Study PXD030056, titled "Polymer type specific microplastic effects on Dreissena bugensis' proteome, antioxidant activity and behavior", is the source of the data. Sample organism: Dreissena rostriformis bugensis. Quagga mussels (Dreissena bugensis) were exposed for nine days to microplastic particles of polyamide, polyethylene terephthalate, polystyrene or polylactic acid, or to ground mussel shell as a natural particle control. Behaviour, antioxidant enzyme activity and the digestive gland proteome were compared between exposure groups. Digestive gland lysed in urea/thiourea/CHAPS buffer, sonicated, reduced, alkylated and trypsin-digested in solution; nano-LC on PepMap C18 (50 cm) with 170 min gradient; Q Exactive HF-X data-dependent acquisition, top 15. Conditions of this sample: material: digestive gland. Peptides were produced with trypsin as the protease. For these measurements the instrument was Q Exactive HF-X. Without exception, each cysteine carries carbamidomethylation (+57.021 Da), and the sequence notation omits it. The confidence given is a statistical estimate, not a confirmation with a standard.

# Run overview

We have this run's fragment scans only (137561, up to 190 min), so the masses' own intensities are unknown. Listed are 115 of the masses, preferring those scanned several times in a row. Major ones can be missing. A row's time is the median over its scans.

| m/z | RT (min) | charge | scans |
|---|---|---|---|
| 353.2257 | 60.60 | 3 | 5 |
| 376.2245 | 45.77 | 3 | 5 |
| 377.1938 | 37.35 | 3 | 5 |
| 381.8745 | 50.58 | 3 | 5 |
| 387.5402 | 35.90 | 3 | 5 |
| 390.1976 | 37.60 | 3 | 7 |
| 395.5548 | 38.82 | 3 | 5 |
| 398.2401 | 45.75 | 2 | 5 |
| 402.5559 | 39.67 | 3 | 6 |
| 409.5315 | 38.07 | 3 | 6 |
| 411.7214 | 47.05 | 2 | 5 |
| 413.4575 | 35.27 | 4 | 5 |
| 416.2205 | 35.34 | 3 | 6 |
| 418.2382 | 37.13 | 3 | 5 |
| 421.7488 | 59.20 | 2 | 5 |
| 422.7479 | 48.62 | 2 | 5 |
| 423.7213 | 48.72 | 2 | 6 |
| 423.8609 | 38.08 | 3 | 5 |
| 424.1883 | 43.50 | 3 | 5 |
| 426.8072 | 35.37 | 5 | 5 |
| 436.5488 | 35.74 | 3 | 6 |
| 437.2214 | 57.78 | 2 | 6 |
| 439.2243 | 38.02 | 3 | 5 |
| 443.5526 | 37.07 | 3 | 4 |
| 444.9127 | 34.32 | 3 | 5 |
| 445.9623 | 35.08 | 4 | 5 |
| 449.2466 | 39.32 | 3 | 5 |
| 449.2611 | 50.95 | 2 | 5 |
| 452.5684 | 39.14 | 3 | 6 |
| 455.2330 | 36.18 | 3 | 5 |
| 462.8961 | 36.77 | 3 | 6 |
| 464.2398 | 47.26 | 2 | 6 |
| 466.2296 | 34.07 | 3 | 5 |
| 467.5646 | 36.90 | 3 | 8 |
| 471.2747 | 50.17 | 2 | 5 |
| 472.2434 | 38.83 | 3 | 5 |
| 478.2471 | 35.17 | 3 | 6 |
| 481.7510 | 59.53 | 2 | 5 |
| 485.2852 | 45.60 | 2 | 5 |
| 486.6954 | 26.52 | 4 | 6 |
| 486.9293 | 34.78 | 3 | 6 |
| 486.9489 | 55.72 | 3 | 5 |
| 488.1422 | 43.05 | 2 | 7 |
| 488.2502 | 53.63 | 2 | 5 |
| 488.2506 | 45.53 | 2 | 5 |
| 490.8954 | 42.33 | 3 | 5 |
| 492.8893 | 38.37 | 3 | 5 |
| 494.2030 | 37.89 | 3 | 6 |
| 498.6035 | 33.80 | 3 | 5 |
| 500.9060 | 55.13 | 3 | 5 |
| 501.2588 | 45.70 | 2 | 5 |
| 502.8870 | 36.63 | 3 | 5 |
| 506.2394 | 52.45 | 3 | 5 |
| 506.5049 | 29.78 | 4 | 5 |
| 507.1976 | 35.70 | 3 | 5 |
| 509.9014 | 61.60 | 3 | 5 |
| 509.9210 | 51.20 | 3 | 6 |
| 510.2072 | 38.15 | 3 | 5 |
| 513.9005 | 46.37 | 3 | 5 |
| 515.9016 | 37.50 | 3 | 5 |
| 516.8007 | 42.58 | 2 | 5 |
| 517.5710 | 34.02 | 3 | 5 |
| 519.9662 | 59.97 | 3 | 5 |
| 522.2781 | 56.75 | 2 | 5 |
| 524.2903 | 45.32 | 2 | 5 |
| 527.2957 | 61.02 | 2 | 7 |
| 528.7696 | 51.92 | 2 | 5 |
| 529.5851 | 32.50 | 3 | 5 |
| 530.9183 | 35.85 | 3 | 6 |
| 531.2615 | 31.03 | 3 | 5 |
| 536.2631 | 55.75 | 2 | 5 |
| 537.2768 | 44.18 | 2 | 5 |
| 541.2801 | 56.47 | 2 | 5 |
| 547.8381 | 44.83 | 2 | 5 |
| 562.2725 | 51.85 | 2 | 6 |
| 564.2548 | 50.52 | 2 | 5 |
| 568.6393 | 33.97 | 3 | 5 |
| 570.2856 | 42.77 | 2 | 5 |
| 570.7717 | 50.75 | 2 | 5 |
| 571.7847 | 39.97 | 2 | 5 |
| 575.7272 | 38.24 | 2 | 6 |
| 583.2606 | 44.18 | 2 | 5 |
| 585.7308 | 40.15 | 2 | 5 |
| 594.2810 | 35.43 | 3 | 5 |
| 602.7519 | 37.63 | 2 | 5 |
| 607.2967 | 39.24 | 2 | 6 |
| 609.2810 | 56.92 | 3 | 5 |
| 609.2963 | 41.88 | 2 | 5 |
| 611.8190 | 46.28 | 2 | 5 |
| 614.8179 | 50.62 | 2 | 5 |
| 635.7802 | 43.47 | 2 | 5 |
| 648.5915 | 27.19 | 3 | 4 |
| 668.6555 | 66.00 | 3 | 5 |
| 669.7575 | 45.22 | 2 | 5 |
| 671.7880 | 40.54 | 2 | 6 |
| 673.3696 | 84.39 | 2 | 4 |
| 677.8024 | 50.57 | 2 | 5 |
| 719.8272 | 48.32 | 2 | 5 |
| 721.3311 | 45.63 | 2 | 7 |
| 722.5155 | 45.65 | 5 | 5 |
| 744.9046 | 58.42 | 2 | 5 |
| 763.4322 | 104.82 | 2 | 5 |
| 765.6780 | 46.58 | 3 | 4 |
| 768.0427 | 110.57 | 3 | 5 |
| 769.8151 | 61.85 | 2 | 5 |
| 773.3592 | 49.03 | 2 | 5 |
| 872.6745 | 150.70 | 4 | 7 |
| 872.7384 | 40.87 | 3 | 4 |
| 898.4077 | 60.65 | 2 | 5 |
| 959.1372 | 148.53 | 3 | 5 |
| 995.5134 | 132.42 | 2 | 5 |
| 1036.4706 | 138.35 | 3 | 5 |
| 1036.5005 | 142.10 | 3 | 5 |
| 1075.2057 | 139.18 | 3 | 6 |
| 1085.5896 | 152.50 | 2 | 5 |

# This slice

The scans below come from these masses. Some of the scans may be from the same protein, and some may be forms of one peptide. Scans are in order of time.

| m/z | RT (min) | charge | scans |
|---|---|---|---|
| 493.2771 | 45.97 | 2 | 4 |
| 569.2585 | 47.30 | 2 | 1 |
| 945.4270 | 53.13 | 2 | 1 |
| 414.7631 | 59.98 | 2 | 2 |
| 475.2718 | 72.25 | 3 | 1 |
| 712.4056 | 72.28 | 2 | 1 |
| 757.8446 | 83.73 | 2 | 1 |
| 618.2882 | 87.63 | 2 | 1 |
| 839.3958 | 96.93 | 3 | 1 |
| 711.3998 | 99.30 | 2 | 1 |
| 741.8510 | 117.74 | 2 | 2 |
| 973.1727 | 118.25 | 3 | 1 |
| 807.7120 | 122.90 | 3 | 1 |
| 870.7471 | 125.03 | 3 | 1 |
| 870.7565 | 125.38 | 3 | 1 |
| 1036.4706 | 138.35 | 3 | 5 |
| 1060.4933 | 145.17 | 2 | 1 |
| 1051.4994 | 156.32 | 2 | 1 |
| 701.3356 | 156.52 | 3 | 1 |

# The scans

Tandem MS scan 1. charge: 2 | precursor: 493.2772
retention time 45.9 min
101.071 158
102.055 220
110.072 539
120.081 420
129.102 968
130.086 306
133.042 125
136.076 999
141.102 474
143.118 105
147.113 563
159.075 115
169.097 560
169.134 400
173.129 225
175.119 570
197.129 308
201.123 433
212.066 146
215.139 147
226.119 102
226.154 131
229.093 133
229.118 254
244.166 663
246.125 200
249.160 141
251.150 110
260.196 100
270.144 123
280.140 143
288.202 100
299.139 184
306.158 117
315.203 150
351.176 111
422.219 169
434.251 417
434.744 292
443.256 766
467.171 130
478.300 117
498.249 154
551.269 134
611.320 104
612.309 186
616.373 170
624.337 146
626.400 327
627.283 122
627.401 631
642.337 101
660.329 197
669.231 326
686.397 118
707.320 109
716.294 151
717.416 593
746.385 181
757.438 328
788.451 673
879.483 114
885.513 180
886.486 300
Fragment assignments:
ion	m/z
immonium E	102.055
immonium H	110.072
immonium F	120.081
y1-H2O	129.102
y1-NH3	130.086
y1	147.113
a2	201.123
b2	229.118
y2	260.196
internal AAH	280.140
internal AAHA	351.176
y8-H2O++	434.744
y4	478.300
y6	686.397
y7	757.438
y8	886.486
Peptide: VEAAHAFLK, probability 0.99

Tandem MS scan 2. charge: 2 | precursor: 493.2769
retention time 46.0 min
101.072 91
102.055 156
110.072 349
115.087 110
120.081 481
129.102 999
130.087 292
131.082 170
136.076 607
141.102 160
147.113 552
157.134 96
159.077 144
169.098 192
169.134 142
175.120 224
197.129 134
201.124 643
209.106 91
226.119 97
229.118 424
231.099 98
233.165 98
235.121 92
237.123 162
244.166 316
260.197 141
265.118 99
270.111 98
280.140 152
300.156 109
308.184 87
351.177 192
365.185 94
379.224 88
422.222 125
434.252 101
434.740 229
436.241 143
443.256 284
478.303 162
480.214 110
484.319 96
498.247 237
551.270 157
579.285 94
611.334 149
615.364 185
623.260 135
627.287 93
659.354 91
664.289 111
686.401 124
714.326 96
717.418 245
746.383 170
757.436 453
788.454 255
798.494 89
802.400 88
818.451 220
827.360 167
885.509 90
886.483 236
Same precursor as scan 1 and at about the same time. Shared peaks include that scan's b2, y1, y2, y4, y6, y7 and y8.
Fragment assignments:
ion	m/z
immonium E	102.055
immonium H	110.072
immonium F	120.081
y1-H2O	129.102
y1-NH3	130.087
y1	147.113
a2	201.124
b2	229.118
y2	260.197
internal AAH	280.140
b3	300.156
y5++	308.184
internal AAHA	351.177
y7++	379.224
y8-H2O++	434.740
y4	478.303
b6	579.285
y5	615.364
y6	686.401
y7	757.436
y8	886.483
Peptide: VEAAHAFLK, probability 0.99

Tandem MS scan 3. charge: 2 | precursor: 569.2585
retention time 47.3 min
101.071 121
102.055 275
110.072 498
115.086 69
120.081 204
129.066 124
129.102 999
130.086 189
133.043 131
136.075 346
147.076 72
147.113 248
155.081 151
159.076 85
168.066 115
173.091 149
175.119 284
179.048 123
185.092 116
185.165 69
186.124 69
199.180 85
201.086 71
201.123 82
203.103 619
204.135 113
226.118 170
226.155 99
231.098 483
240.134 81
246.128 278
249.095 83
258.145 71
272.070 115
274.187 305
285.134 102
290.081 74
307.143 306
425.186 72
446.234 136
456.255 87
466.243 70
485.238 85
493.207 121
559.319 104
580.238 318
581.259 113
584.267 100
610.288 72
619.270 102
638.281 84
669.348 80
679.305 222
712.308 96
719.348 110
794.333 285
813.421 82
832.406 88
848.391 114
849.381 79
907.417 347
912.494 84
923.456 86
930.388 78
Fragment assignments:
ion	m/z
immonium E	102.055
y1-H2O	129.102
y1-NH3	130.086
immonium C(cam)	133.043
y1	147.113
a2	203.103
b2	231.098
y2	307.143
y4	493.207
y5	580.238
y6	679.305
y7	794.333
y8	907.417
Peptide: TELDVSGECK, probability 0.99

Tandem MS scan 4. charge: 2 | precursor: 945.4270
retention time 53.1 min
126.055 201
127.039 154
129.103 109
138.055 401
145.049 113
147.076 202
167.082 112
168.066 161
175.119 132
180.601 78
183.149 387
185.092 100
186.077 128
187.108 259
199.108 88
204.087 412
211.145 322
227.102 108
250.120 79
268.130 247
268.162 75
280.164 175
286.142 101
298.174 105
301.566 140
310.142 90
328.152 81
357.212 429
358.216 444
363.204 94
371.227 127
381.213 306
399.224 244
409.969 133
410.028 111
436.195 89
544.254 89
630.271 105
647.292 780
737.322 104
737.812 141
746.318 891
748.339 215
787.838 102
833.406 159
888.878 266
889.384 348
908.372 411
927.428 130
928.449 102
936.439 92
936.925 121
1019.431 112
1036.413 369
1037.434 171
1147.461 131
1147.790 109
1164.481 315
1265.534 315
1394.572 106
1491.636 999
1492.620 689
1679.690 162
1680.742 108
Fragment assignments:
ion	m/z
internal PS-H2O	167.082
y1	175.119
a2	183.149
internal PS	185.092
internal TP	199.108
b2	211.145
internal PE	227.102
internal PST-H2O	268.130
b3-H2O	280.164
internal PST	286.142
b3	298.174
internal TPE	328.152
a4	371.227
b4-H2O	381.213
b4	399.224
y3	436.195
y5-NH3	630.271
y5	647.292
y12-H2O++	737.322
y12-NH3++	737.812
y12++	746.318
y6	748.339
y13-H2O++	787.838
y15++	888.878
y15++ iso1	889.384
y7	908.372
p-H2O++	936.439
p-NH3++	936.925
y8	1036.413
y9-NH3	1147.461
y9	1164.481
y10	1265.534
y11	1394.572
y12	1491.636
y14	1679.690
Peptide: LPSTPETQQCTPNTCR, probability 0.99

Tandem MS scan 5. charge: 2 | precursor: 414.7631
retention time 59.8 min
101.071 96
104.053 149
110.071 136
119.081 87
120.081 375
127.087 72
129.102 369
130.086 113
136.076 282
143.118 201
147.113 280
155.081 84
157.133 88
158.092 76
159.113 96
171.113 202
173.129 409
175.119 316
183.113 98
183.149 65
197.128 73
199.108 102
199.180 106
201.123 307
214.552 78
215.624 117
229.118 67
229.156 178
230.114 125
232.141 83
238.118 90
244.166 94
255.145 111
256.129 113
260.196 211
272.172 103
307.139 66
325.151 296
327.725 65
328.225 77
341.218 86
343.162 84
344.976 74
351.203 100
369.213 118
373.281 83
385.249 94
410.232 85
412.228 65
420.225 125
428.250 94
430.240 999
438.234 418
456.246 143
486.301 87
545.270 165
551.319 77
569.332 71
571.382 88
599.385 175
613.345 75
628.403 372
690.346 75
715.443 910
Fragment assignments:
ion	m/z
y1-H2O	129.102
y1-NH3	130.086
y1	147.113
a2	173.129
b2-H2O	183.113
b2	201.123
y4-NH3++	229.156
internal GPT-H2O	238.118
internal GPT	256.129
y2	260.196
internal TII	328.225
internal SGPT	343.162
internal GPTI	369.213
y3	373.281
a5	428.250
b5-H2O	438.234
b5	456.246
b6-H2O	551.319
b6	569.332
y5	571.382
y6	628.403
Peptide: ISGPTIIK, probability 0.98

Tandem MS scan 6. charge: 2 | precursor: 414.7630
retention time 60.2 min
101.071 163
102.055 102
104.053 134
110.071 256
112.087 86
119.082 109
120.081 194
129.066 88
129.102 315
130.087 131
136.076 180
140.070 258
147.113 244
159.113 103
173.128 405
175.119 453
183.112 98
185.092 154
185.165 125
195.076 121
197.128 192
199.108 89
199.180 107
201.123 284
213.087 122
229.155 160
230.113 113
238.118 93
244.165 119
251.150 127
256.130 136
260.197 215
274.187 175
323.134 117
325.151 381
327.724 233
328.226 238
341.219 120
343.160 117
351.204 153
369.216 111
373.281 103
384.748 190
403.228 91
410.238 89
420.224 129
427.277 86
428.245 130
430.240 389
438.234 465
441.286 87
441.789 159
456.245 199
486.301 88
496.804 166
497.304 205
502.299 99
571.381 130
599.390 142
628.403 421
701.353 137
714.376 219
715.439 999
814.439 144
The same precursor as scan 5 and at about the same time. Recurring here: scan 5's b2, b5, y1, y2, y3, y5 and y6.
Fragment assignments:
ion	m/z
y1-H2O	129.102
y1-NH3	130.087
y1	147.113
a2	173.128
b2-H2O	183.112
b2	201.123
y4-NH3++	229.155
internal GPT-H2O	238.118
internal GPT	256.130
y2	260.197
internal TII	328.226
internal SGPT	343.160
internal GPTI	369.216
y3	373.281
b5-H2O	438.234
b5	456.245
y5	571.381
y6	628.403
y7	715.439
Peptide: ISGPTIIK, probability 0.99

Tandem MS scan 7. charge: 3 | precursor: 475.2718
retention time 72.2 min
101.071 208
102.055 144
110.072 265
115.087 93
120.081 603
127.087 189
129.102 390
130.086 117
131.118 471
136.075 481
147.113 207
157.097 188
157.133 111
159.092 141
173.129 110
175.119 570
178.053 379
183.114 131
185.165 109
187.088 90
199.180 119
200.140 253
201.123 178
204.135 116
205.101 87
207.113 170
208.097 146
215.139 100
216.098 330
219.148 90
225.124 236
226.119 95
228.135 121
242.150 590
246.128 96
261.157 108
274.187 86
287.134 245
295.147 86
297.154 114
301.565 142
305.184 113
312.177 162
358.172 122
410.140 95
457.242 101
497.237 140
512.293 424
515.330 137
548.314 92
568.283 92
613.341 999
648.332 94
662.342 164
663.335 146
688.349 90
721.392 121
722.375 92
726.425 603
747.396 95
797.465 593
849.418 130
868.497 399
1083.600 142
Fragment assignments:
ion	m/z
immonium Q	101.071
immonium H	110.072
y1	175.119
b2-NH3	225.124
b2	242.150
internal SQA	287.134
y2-NH3	295.147
y2	312.177
internal SQAA	358.172
y4	512.293
y5	613.341
y6	726.425
y7	797.465
y8	868.497
y10	1083.600
Peptide: LQVSQAALTSLHR, probability 0.99

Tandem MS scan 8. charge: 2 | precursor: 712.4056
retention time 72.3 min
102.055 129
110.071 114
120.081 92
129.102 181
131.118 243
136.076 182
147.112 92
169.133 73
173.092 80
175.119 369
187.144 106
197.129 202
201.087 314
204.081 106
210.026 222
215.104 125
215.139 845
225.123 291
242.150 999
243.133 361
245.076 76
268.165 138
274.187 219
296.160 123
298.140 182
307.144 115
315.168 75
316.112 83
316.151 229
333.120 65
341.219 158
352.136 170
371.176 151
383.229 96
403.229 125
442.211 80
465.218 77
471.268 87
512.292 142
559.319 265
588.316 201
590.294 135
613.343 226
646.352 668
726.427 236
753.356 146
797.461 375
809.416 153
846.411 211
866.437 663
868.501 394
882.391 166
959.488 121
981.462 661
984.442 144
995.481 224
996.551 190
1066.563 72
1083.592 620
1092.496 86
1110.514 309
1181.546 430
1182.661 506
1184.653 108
Same neutral mass as scan 7, in a different charge state and at about the same time. Shared peaks include scan 7's b2, y1, y4, y5, y6, y7, y8 and y10.
Fragment assignments:
ion	m/z
immonium H	110.071
y1	175.119
b2-NH3	225.123
b2	242.150
internal QVS	315.168
b3	341.219
y4	512.292
y5	613.343
y6	726.427
y7	797.461
y8	868.501
y9	996.551
y10-NH3	1066.563
y10	1083.592
y11	1182.661
Peptide: LQVSQAALTSLHR, probability 0.99
Another precursor seems to contribute: ELAEDGYSGVEVR (2+), giving b2 243.133, y2 274.187, y3 403.229, y5 559.319, y6 646.352, y7 809.416, y8 866.437, y9 981.462, y10 1110.514, y11 1181.546

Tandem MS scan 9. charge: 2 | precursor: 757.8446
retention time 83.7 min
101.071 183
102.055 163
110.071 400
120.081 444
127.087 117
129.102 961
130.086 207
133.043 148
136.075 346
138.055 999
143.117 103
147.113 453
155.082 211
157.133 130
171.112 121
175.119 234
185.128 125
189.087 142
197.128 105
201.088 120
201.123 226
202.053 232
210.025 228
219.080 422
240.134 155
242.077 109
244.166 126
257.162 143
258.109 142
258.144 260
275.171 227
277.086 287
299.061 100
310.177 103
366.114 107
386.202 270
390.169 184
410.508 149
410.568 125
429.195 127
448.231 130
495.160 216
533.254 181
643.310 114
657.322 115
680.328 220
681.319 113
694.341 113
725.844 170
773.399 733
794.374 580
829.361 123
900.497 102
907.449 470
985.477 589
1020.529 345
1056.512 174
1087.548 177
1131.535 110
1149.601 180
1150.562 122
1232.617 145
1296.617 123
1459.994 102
Fragment assignments:
ion	m/z
immonium Q	101.071
immonium E	102.055
immonium F	120.081
y1-H2O	129.102
y1-NH3	130.086
y1	147.113
b2-CH4SO	155.082
b2	219.080
y2-H2O	257.162
y2-NH3	258.144
y2	275.171
b3	366.114
y3-H2O	386.202
internal M[+15.9949]EL	390.169
b4	495.160
y4	533.254
y5	680.328
p-CH4SO++	725.844
y6	794.374
y7	907.449
y8	1020.529
y9	1149.601
y10-CH4SO	1232.617
y10	1296.617
Peptide: AM[+15.9949]M[+15.9949]ELLNFEEQK, probability 0.99

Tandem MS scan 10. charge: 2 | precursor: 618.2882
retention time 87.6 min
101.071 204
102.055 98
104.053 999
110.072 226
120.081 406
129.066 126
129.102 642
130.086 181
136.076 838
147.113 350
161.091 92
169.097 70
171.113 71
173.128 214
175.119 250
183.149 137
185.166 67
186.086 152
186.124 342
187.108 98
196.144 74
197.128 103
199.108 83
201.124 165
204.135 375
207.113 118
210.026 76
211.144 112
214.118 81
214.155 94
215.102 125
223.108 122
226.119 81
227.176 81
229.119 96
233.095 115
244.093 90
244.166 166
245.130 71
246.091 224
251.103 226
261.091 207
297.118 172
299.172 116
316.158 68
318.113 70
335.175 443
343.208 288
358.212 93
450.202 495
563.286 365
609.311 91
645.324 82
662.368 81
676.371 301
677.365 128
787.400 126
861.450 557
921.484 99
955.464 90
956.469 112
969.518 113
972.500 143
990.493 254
Fragment assignments:
ion	m/z
immonium Q	101.071
immonium E	102.055
immonium M	104.053
y1-H2O	129.102
y1-NH3	130.086
y1	147.113
y2-H2O	186.124
y2-NH3	187.108
y2	204.135
b3	246.091
internal GQL	299.172
internal GME	318.113
y3	335.175
y4	450.202
y5	563.286
y6	676.371
y7-NH3	787.400
y8	861.450
y9	990.493
Peptide: GGMEGQLLDMGK, probability 0.99

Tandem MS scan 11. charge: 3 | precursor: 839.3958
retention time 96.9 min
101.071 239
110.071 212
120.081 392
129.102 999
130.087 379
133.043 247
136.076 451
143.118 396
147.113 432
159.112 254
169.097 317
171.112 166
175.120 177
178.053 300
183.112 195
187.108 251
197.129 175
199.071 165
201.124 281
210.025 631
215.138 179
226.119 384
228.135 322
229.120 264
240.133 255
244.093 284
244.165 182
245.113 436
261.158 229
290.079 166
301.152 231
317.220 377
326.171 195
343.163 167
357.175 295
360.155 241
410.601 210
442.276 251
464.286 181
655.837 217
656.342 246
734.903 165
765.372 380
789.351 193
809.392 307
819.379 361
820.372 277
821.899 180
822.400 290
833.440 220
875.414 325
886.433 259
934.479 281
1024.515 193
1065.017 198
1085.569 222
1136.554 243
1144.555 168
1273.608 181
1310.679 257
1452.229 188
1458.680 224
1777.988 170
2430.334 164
Fragment assignments:
ion	m/z
immonium Q	101.071
immonium H	110.071
immonium F	120.081
y1-H2O	129.102
y1-NH3	130.087
immonium C(cam)	133.043
y1	147.113
y3++	159.112
a2	201.124
b2	229.120
y3	317.220
internal NEV	343.163
internal ENL	357.175
y4	464.286
y14++	765.372
y15++	821.899
y15++ iso1	822.400
y16++	886.433
y17-NH3++	934.479
y10	1136.554
y20++	1144.555
y11	1273.608
y13	1458.680
Peptide: LDCENLEIAGQHSNENEVFGIK, probability 0.90

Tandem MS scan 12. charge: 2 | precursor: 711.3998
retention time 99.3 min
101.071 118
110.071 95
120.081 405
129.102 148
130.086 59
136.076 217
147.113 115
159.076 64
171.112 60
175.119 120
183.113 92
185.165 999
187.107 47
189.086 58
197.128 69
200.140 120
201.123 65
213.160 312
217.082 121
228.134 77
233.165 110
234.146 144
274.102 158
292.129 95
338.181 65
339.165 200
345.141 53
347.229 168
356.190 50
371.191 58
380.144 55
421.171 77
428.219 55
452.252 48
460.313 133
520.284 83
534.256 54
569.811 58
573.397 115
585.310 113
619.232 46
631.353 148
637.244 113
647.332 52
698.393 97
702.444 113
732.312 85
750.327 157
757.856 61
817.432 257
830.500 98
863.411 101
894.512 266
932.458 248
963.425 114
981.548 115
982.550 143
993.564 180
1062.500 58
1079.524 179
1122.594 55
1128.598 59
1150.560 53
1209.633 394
Fragment assignments: no ion series assigned
Peptide: no confident match

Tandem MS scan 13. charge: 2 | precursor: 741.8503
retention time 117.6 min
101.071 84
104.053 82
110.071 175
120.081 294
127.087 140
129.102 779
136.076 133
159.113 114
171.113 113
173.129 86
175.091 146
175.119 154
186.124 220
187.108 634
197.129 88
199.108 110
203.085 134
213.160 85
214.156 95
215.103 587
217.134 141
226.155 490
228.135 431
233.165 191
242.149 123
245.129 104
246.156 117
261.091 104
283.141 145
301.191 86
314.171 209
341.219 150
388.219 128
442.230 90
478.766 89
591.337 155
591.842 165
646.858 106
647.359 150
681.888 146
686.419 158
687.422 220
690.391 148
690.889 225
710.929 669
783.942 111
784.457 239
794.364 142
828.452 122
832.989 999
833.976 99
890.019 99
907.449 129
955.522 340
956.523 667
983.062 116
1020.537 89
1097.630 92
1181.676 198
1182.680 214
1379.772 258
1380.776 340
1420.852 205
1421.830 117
Compared with scan 9, the neutral mass is about 31.99 Da lighter. Shared peaks include that scan's y6, y7 and y8.
Fragment assignments:
ion	m/z
immonium Q	101.071
immonium M	104.053
immonium F	120.081
y1-H2O	129.102
a2	175.091
b2	203.085
y6	794.364
y7	907.449
y8	1020.537
Peptide: AMMELLNFEEQK, probability 0.90

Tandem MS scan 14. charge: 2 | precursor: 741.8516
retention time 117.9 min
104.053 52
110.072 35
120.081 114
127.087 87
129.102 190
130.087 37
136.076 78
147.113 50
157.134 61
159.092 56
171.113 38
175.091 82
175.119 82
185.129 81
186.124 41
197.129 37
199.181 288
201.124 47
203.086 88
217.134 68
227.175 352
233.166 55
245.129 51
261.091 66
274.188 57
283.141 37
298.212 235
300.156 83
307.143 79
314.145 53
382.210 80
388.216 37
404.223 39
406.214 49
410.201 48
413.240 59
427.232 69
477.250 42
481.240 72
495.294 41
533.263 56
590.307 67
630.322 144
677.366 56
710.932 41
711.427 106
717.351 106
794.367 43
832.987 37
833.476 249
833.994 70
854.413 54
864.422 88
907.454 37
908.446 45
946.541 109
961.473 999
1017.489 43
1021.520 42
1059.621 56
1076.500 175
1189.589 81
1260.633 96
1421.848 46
The same precursor as scan 13 and at about the same time. Recurring here: that scan's b2, y6 and y7.
Fragment assignments:
ion	m/z
immonium M	104.053
immonium F	120.081
y1-H2O	129.102
y1-NH3	130.087
y1	147.113
a2	175.091
b2	203.086
y4	533.263
y6	794.367
y7	907.454
Peptide: AMMELLNFEEQK, probability 0.90

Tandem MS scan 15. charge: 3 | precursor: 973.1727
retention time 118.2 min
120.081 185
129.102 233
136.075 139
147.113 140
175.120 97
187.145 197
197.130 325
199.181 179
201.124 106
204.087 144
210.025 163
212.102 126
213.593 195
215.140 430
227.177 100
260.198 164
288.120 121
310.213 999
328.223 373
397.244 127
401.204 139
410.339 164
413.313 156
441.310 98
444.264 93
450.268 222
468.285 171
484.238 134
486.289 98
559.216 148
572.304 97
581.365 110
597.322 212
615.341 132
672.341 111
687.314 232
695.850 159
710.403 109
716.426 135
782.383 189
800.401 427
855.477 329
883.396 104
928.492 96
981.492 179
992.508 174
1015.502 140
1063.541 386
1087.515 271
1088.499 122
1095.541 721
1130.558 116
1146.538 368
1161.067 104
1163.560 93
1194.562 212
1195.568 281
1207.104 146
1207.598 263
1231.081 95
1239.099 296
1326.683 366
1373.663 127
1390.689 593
Fragment assignments:
ion	m/z
y1-H2O	129.102
y1	147.113
y3++	187.145
b2-H2O	197.130
b2	215.140
y2	260.198
b3-H2O	310.213
b3	328.223
internal LPVS	397.244
a4	413.313
b4	441.310
internal PMSAGD	559.216
b8	855.477
y11-NH3	1146.538
y11	1163.560
Peptide: LTLLSTEPMSAGDKLPVSDMEAAAN[+0.9840]IIK via the M+1 peak, probability 0.75; else LTLLSTEPMSAGDKLPVSDMEAAANIIK via the M+2 peak, probability 0.05

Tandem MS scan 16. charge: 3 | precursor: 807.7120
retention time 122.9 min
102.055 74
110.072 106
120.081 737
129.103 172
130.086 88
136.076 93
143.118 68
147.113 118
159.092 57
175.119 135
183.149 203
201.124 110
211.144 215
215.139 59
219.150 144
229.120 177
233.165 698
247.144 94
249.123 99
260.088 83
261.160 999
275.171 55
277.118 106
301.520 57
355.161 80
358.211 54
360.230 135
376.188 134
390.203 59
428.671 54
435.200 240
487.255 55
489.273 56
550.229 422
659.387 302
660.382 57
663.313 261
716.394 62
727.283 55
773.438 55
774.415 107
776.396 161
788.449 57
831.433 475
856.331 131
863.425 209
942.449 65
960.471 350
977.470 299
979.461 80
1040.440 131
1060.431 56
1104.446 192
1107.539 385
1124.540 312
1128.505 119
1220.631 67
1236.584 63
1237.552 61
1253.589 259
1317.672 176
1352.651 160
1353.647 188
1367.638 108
Fragment assignments:
ion	m/z
immonium E	102.055
immonium F	120.081
y1	175.119
internal DGS	260.088
internal PLF	358.211
internal LFE	390.203
b6++	428.671
internal PLFE	487.255
y6	659.387
b5	727.283
y7	774.415
y8	831.433
b6	856.331
y9-H2O	942.449
y9	960.471
y17-NH3++	977.470
b8	1104.446
y10	1107.539
y11	1220.631
y12	1317.672
Peptide: M[+15.9949]RM[+15.9949]EFEFTPLFEGDGSQLVR, probability 0.99
Another precursor seems to contribute: IFVEFNSLIDCQK (2+), giving y1 147.113, b2 261.160, y2 275.171, b3 360.230, y3 435.200, b4 489.273, y4 550.229, y5 663.313, y6 776.396, y7 863.425, y9 1124.540, y10 1253.589, y11 1352.651

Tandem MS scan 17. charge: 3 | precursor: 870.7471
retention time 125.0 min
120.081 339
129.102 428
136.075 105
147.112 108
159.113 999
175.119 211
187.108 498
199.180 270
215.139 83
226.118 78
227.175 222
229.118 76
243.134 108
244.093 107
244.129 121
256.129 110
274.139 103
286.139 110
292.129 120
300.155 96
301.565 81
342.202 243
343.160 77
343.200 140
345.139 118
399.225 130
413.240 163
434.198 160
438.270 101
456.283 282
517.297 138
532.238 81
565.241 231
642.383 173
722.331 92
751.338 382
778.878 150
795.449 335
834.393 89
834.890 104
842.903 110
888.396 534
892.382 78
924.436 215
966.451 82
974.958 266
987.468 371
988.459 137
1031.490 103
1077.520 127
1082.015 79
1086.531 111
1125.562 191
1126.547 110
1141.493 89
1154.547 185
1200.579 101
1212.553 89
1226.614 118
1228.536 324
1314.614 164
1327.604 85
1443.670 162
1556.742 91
Fragment assignments:
ion	m/z
immonium Y	136.075
a2	159.113
y1	175.119
b2	187.108
internal TL	215.139
internal LE	243.134
internal EN	244.093
b3-H2O	256.129
b3	274.139
internal YQ	292.129
b4-H2O	343.160
y4	434.198
y5	565.241
y13++	722.331
y7	751.338
y14++	778.878
y15-NH3++	834.393
y15-NH3++ iso1	834.890
y15++	842.903
y8	888.396
y16++	924.436
y17-NH3++	966.451
y17++	974.958
y9	987.468
y18++	1031.490
y19++	1082.015
y10	1086.531
y20++	1125.562
y11	1200.579
y22++	1212.553
y12	1314.614
y13	1443.670
y14	1556.742
Peptide: SVSSSTLTYQLENNVVHSVMGSDR, probability 0.90

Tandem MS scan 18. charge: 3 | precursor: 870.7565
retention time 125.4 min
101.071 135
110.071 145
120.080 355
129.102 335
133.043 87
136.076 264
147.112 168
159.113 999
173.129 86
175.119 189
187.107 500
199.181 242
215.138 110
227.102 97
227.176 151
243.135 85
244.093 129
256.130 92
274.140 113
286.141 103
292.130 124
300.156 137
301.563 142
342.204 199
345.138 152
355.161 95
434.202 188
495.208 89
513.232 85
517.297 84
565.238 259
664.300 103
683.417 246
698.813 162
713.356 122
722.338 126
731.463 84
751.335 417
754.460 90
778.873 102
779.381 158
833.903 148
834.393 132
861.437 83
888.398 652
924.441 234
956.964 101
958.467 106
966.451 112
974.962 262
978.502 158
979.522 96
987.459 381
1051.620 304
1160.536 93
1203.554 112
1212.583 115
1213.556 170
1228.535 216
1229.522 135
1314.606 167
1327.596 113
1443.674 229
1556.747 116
The same precursor as scan 17 and at about the same time. Recurring here: that scan's y9, y12, y13, y13++, y14, y14++, y16++ and y17++.
Fragment assignments:
ion	m/z
immonium Q	101.071
immonium H	110.071
immonium Y	136.076
a2	159.113
y1	175.119
b2	187.107
internal TL	215.138
internal LE	243.135
internal EN	244.093
b3-H2O	256.130
b3	274.140
internal YQ	292.130
y4	434.202
y5	565.238
y6	664.300
y13++	722.338
y7	751.335
y14++	778.873
y14++ iso1	779.381
y15-H2O++	833.903
y15-NH3++	834.393
y8	888.398
y16++	924.441
y17-NH3++	966.451
y17++	974.962
y9	987.459
y21-NH3++	1160.536
y22-H2O++	1203.554
y22++	1212.583
y12	1314.606
y13	1443.674
y14	1556.747
Peptide: SVSSSTLTYQLENNVVHSVMGSDR, probability 0.99

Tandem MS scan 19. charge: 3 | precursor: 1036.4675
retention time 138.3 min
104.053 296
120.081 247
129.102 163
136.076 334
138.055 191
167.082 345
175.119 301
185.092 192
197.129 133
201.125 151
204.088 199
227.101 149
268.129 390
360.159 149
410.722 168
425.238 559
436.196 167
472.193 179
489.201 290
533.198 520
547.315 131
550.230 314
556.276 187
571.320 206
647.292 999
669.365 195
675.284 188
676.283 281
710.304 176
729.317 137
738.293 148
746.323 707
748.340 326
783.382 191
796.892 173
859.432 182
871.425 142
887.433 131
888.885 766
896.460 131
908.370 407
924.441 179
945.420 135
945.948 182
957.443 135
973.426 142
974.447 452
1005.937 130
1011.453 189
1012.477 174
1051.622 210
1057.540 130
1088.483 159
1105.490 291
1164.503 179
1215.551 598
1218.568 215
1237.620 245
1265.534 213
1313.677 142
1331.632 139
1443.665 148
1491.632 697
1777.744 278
Against scan 4, this peptide measures about 1217.54 Da heavier. Recurring here: scan 4's y3, y5, y6, y7, y10, y12, y12++ and y15++.
Fragment assignments:
ion	m/z
immonium M	104.053
immonium Y	136.076
internal PS-H2O	167.082
y1	175.119
internal PS	185.092
internal PV	197.129
internal PE	227.101
internal LDM	360.159
internal PVLD	425.238
y3	436.196
b5-NH3	533.198
b5	550.230
internal PVLDM	556.276
y5	647.292
internal PVLDML	669.365
b7-NH3	729.317
y12++	746.323
y6	748.340
b8	859.432
y15++	888.885
y7	908.370
y16++	945.420
b9	974.447
b10-NH3	1088.483
b10	1105.490
b11	1218.568
y10	1265.534
y12	1491.632
Peptide: QGSNYPVLDMLLPSTPETQQCTPNTCR, probability 0.90

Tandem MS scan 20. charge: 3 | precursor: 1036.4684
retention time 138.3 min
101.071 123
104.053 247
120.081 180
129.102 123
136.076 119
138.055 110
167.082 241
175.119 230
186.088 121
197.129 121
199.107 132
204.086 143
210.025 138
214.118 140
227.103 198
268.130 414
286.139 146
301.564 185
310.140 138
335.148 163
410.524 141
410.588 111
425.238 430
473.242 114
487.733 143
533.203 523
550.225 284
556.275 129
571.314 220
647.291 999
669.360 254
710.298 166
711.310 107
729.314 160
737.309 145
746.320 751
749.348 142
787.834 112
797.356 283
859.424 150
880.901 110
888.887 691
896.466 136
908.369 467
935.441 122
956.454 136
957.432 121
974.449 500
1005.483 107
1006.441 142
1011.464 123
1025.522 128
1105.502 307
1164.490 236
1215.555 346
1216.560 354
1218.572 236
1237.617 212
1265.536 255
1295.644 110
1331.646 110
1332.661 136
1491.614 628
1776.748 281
Same precursor as scan 19 and at about the same time. The peaks in common include that scan's b11, y1, y5, y7, y10, y12, y12++ and y15++.
Fragment assignments:
ion	m/z
a1	101.071
immonium M	104.053
immonium Y	136.076
y1	175.119
b2	186.088
internal PV	197.129
internal TP	199.107
internal PE	227.103
internal PST-H2O	268.130
internal PST	286.139
y2	335.148
internal PVLD	425.238
internal LDML	473.242
b5-NH3	533.203
b5	550.225
internal PVLDM	556.275
y5	647.291
internal PVLDML	669.360
b7-NH3	729.314
y12-H2O++	737.309
y12++	746.320
y13-H2O++	787.834
b8	859.424
y15++	888.887
y7	908.369
b9-H2O	956.454
b9-NH3	957.432
b9	974.449
b10	1105.502
y9	1164.490
b11	1218.572
y10	1265.536
b12	1331.646
y12	1491.614
y15	1776.748
Peptide: QGSNYPVLDMLLPSTPETQQCTPNTCR, probability 0.90

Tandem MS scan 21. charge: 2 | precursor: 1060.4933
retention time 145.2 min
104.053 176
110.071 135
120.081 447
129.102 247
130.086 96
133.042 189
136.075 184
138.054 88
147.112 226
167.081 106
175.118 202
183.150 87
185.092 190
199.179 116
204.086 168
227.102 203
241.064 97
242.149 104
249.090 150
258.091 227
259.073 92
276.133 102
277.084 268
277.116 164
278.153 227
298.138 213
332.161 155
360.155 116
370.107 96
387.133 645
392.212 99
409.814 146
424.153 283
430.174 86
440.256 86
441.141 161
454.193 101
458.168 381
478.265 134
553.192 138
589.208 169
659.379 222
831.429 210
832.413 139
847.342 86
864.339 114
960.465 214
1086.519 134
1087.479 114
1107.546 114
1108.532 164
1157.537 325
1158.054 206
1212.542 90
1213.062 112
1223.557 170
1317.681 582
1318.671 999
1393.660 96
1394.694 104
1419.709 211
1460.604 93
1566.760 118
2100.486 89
Fragment assignments:
ion	m/z
immonium M	104.053
immonium F	120.081
y1	175.118
a2	249.090
b2-H2O	259.073
b2	277.084
b3-CH4SO	360.155
b3	424.153
b4	553.192
y6	659.379
y8	831.429
y9	960.465
y10	1107.546
b10-CH4SO	1223.557
y12	1317.681
Peptide: M[+15.9949]EFEFTPLFEGDGSQLVR via the M+2 peak, probability 0.95

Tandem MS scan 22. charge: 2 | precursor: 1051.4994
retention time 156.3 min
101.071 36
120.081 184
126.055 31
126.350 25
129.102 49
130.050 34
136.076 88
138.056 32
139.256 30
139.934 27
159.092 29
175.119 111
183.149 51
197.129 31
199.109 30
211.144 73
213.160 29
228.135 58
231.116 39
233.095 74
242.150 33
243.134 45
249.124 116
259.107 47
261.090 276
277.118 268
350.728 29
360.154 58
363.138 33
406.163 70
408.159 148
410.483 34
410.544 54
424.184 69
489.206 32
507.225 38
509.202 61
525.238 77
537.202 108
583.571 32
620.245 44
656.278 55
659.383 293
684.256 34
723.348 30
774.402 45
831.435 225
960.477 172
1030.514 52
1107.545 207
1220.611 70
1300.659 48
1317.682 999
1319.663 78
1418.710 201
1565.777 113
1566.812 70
Compared with scan 16, the neutral mass is about 319.13 Da lighter. The peaks in common include scan 16's y1, y6, y7, y8, y9, y10, y11 and y12. Moved by the same mass: that scan's b5 to 408.159 (b3 here), b6 to 537.202 (b4 here).
Fragment assignments:
ion	m/z
immonium Q	101.071
immonium F	120.081
y1	175.119
internal PL-CO	183.149
internal TP	199.109
internal PL	211.144
internal LV	213.160
a2	233.095
internal QL	242.150
internal FT	249.124
internal EF-H2O	259.107
b2	261.090
internal EF	277.118
internal EFE	406.163
b3	408.159
internal FEF	424.184
internal FEFT	525.238
b4	537.202
a5	656.278
y6	659.383
b5	684.256
y7	774.402
y8	831.435
y9	960.477
y10	1107.545
y11	1220.611
y12-NH3	1300.659
y12	1317.682
y13	1418.710
y14	1565.777
Peptide: MEFEFTPLFEGDGSQLVR, probability 0.99

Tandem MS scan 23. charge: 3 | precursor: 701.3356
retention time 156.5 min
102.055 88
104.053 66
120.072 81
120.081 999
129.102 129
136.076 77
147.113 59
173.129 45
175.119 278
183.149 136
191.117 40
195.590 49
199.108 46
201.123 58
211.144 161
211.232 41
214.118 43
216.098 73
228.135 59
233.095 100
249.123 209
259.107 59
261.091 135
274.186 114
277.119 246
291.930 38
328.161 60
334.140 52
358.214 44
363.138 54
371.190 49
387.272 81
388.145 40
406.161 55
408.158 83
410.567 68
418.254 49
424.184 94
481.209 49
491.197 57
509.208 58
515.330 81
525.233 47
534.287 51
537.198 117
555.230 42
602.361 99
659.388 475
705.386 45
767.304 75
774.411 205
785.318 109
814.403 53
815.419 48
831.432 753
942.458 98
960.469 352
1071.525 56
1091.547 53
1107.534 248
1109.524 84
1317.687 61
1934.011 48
Same neutral mass as scan 22, in a different charge state and at about the same time. Shared peaks include that scan's b4, y1, y6, y7, y8, y9, y10 and y12.
Fragment assignments:
ion	m/z
immonium E	102.055
immonium M	104.053
immonium F	120.081
y1	175.119
internal PL-CO	183.149
internal TP	199.108
internal PL	211.144
internal SQ	216.098
a2	233.095
internal FT	249.123
internal EF-H2O	259.107
b2	261.091
y2	274.186
internal EF	277.119
internal FEG	334.140
internal PLF	358.214
y3	387.272
internal DGSQ	388.145
internal EFE	406.161
b3	408.158
internal FEF	424.184
a4	509.208
y4	515.330
internal FEFT	525.233
b4	537.198
y5	602.361
y6	659.388
b6-H2O	767.304
y7	774.411
b6	785.318
y8-NH3	814.403
y8	831.432
y9-H2O	942.458
y9	960.469
y10	1107.534
y12	1317.687
Peptide: MEFEFTPLFEGDGSQLVR, probability 0.99

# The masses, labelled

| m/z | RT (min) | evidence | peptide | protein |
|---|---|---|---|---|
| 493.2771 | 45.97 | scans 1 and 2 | VEAAHAFLK | Vitellogenin domain-containing protein (A0A9D4LTV2) |
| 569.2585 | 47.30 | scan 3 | TELDVSGECK | Vitellogenin domain-containing protein (A0A9D4LTV2) |
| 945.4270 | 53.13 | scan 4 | LPSTPETQQCTPNTCR | Vitellogenin domain-containing protein (A0A9D4LTV2) |
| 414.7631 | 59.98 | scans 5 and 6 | ISGPTIIK | Vitellogenin domain-containing protein (A0A9D4LTV2) |
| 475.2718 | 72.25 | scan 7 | LQVSQAALTSLHR | Vitellogenin domain-containing protein (A0A9D4LTV2) |
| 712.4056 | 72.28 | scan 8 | LQVSQAALTSLHR | Vitellogenin domain-containing protein (A0A9D4LTV2) |
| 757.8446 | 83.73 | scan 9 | AM[+15.9949]M[+15.9949]ELLNFEEQK | Vitellogenin domain-containing protein (A0A9D4LTV2) |
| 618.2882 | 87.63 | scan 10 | GGMEGQLLDMGK | Vitellogenin domain-containing protein (A0A9D4LTV2) |
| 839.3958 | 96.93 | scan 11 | LDCENLEIAGQHSNENEVFGIK | Vitellogenin domain-containing protein (A0A9D4LTV2) |
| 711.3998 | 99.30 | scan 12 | unknown | - |
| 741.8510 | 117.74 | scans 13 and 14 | AMMELLNFEEQK | Vitellogenin domain-containing protein (A0A9D4LTV2) |
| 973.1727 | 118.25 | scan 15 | LTLLSTEPMSAGDKLPVSDMEAAAN[+0.9840]IIK via the M+1 peak (uncertain) | Vitellogenin domain-containing protein (A0A9D4LTV2), if the peptide is right |
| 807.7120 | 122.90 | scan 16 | M[+15.9949]RM[+15.9949]EFEFTPLFEGDGSQLVR | Vitellogenin domain-containing protein (A0A9D4LTV2) |
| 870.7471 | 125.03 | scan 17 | SVSSSTLTYQLENNVVHSVMGSDR | Vitellogenin domain-containing protein (A0A9D4LTV2) |
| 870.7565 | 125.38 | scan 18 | SVSSSTLTYQLENNVVHSVMGSDR | Vitellogenin domain-containing protein (A0A9D4LTV2) |
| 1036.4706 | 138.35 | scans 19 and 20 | QGSNYPVLDMLLPSTPETQQCTPNTCR | Vitellogenin domain-containing protein (A0A9D4LTV2) |
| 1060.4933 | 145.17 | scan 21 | M[+15.9949]EFEFTPLFEGDGSQLVR via the M+2 peak | Vitellogenin domain-containing protein (A0A9D4LTV2) |
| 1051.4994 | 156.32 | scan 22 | MEFEFTPLFEGDGSQLVR | Vitellogenin domain-containing protein (A0A9D4LTV2) |
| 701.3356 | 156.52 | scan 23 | MEFEFTPLFEGDGSQLVR | Vitellogenin domain-containing protein (A0A9D4LTV2) |

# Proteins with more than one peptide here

- Scans 1, 2, 3, 4, 5, 6, 7, 8, 9, 10, 11, 13, 14, 16, 17, 18, 19, 20, 21, 22 and 23: 12 peptides of Vitellogenin domain-containing protein (DPMN_026668, A0A9D4LTV2, Dreissena polymorpha). These scans cover residues 62-106, 152-161, 166-173, 176-221, 270-296, 317-325 and 369-380 of its 886 residues. Scan 15 may belong here too.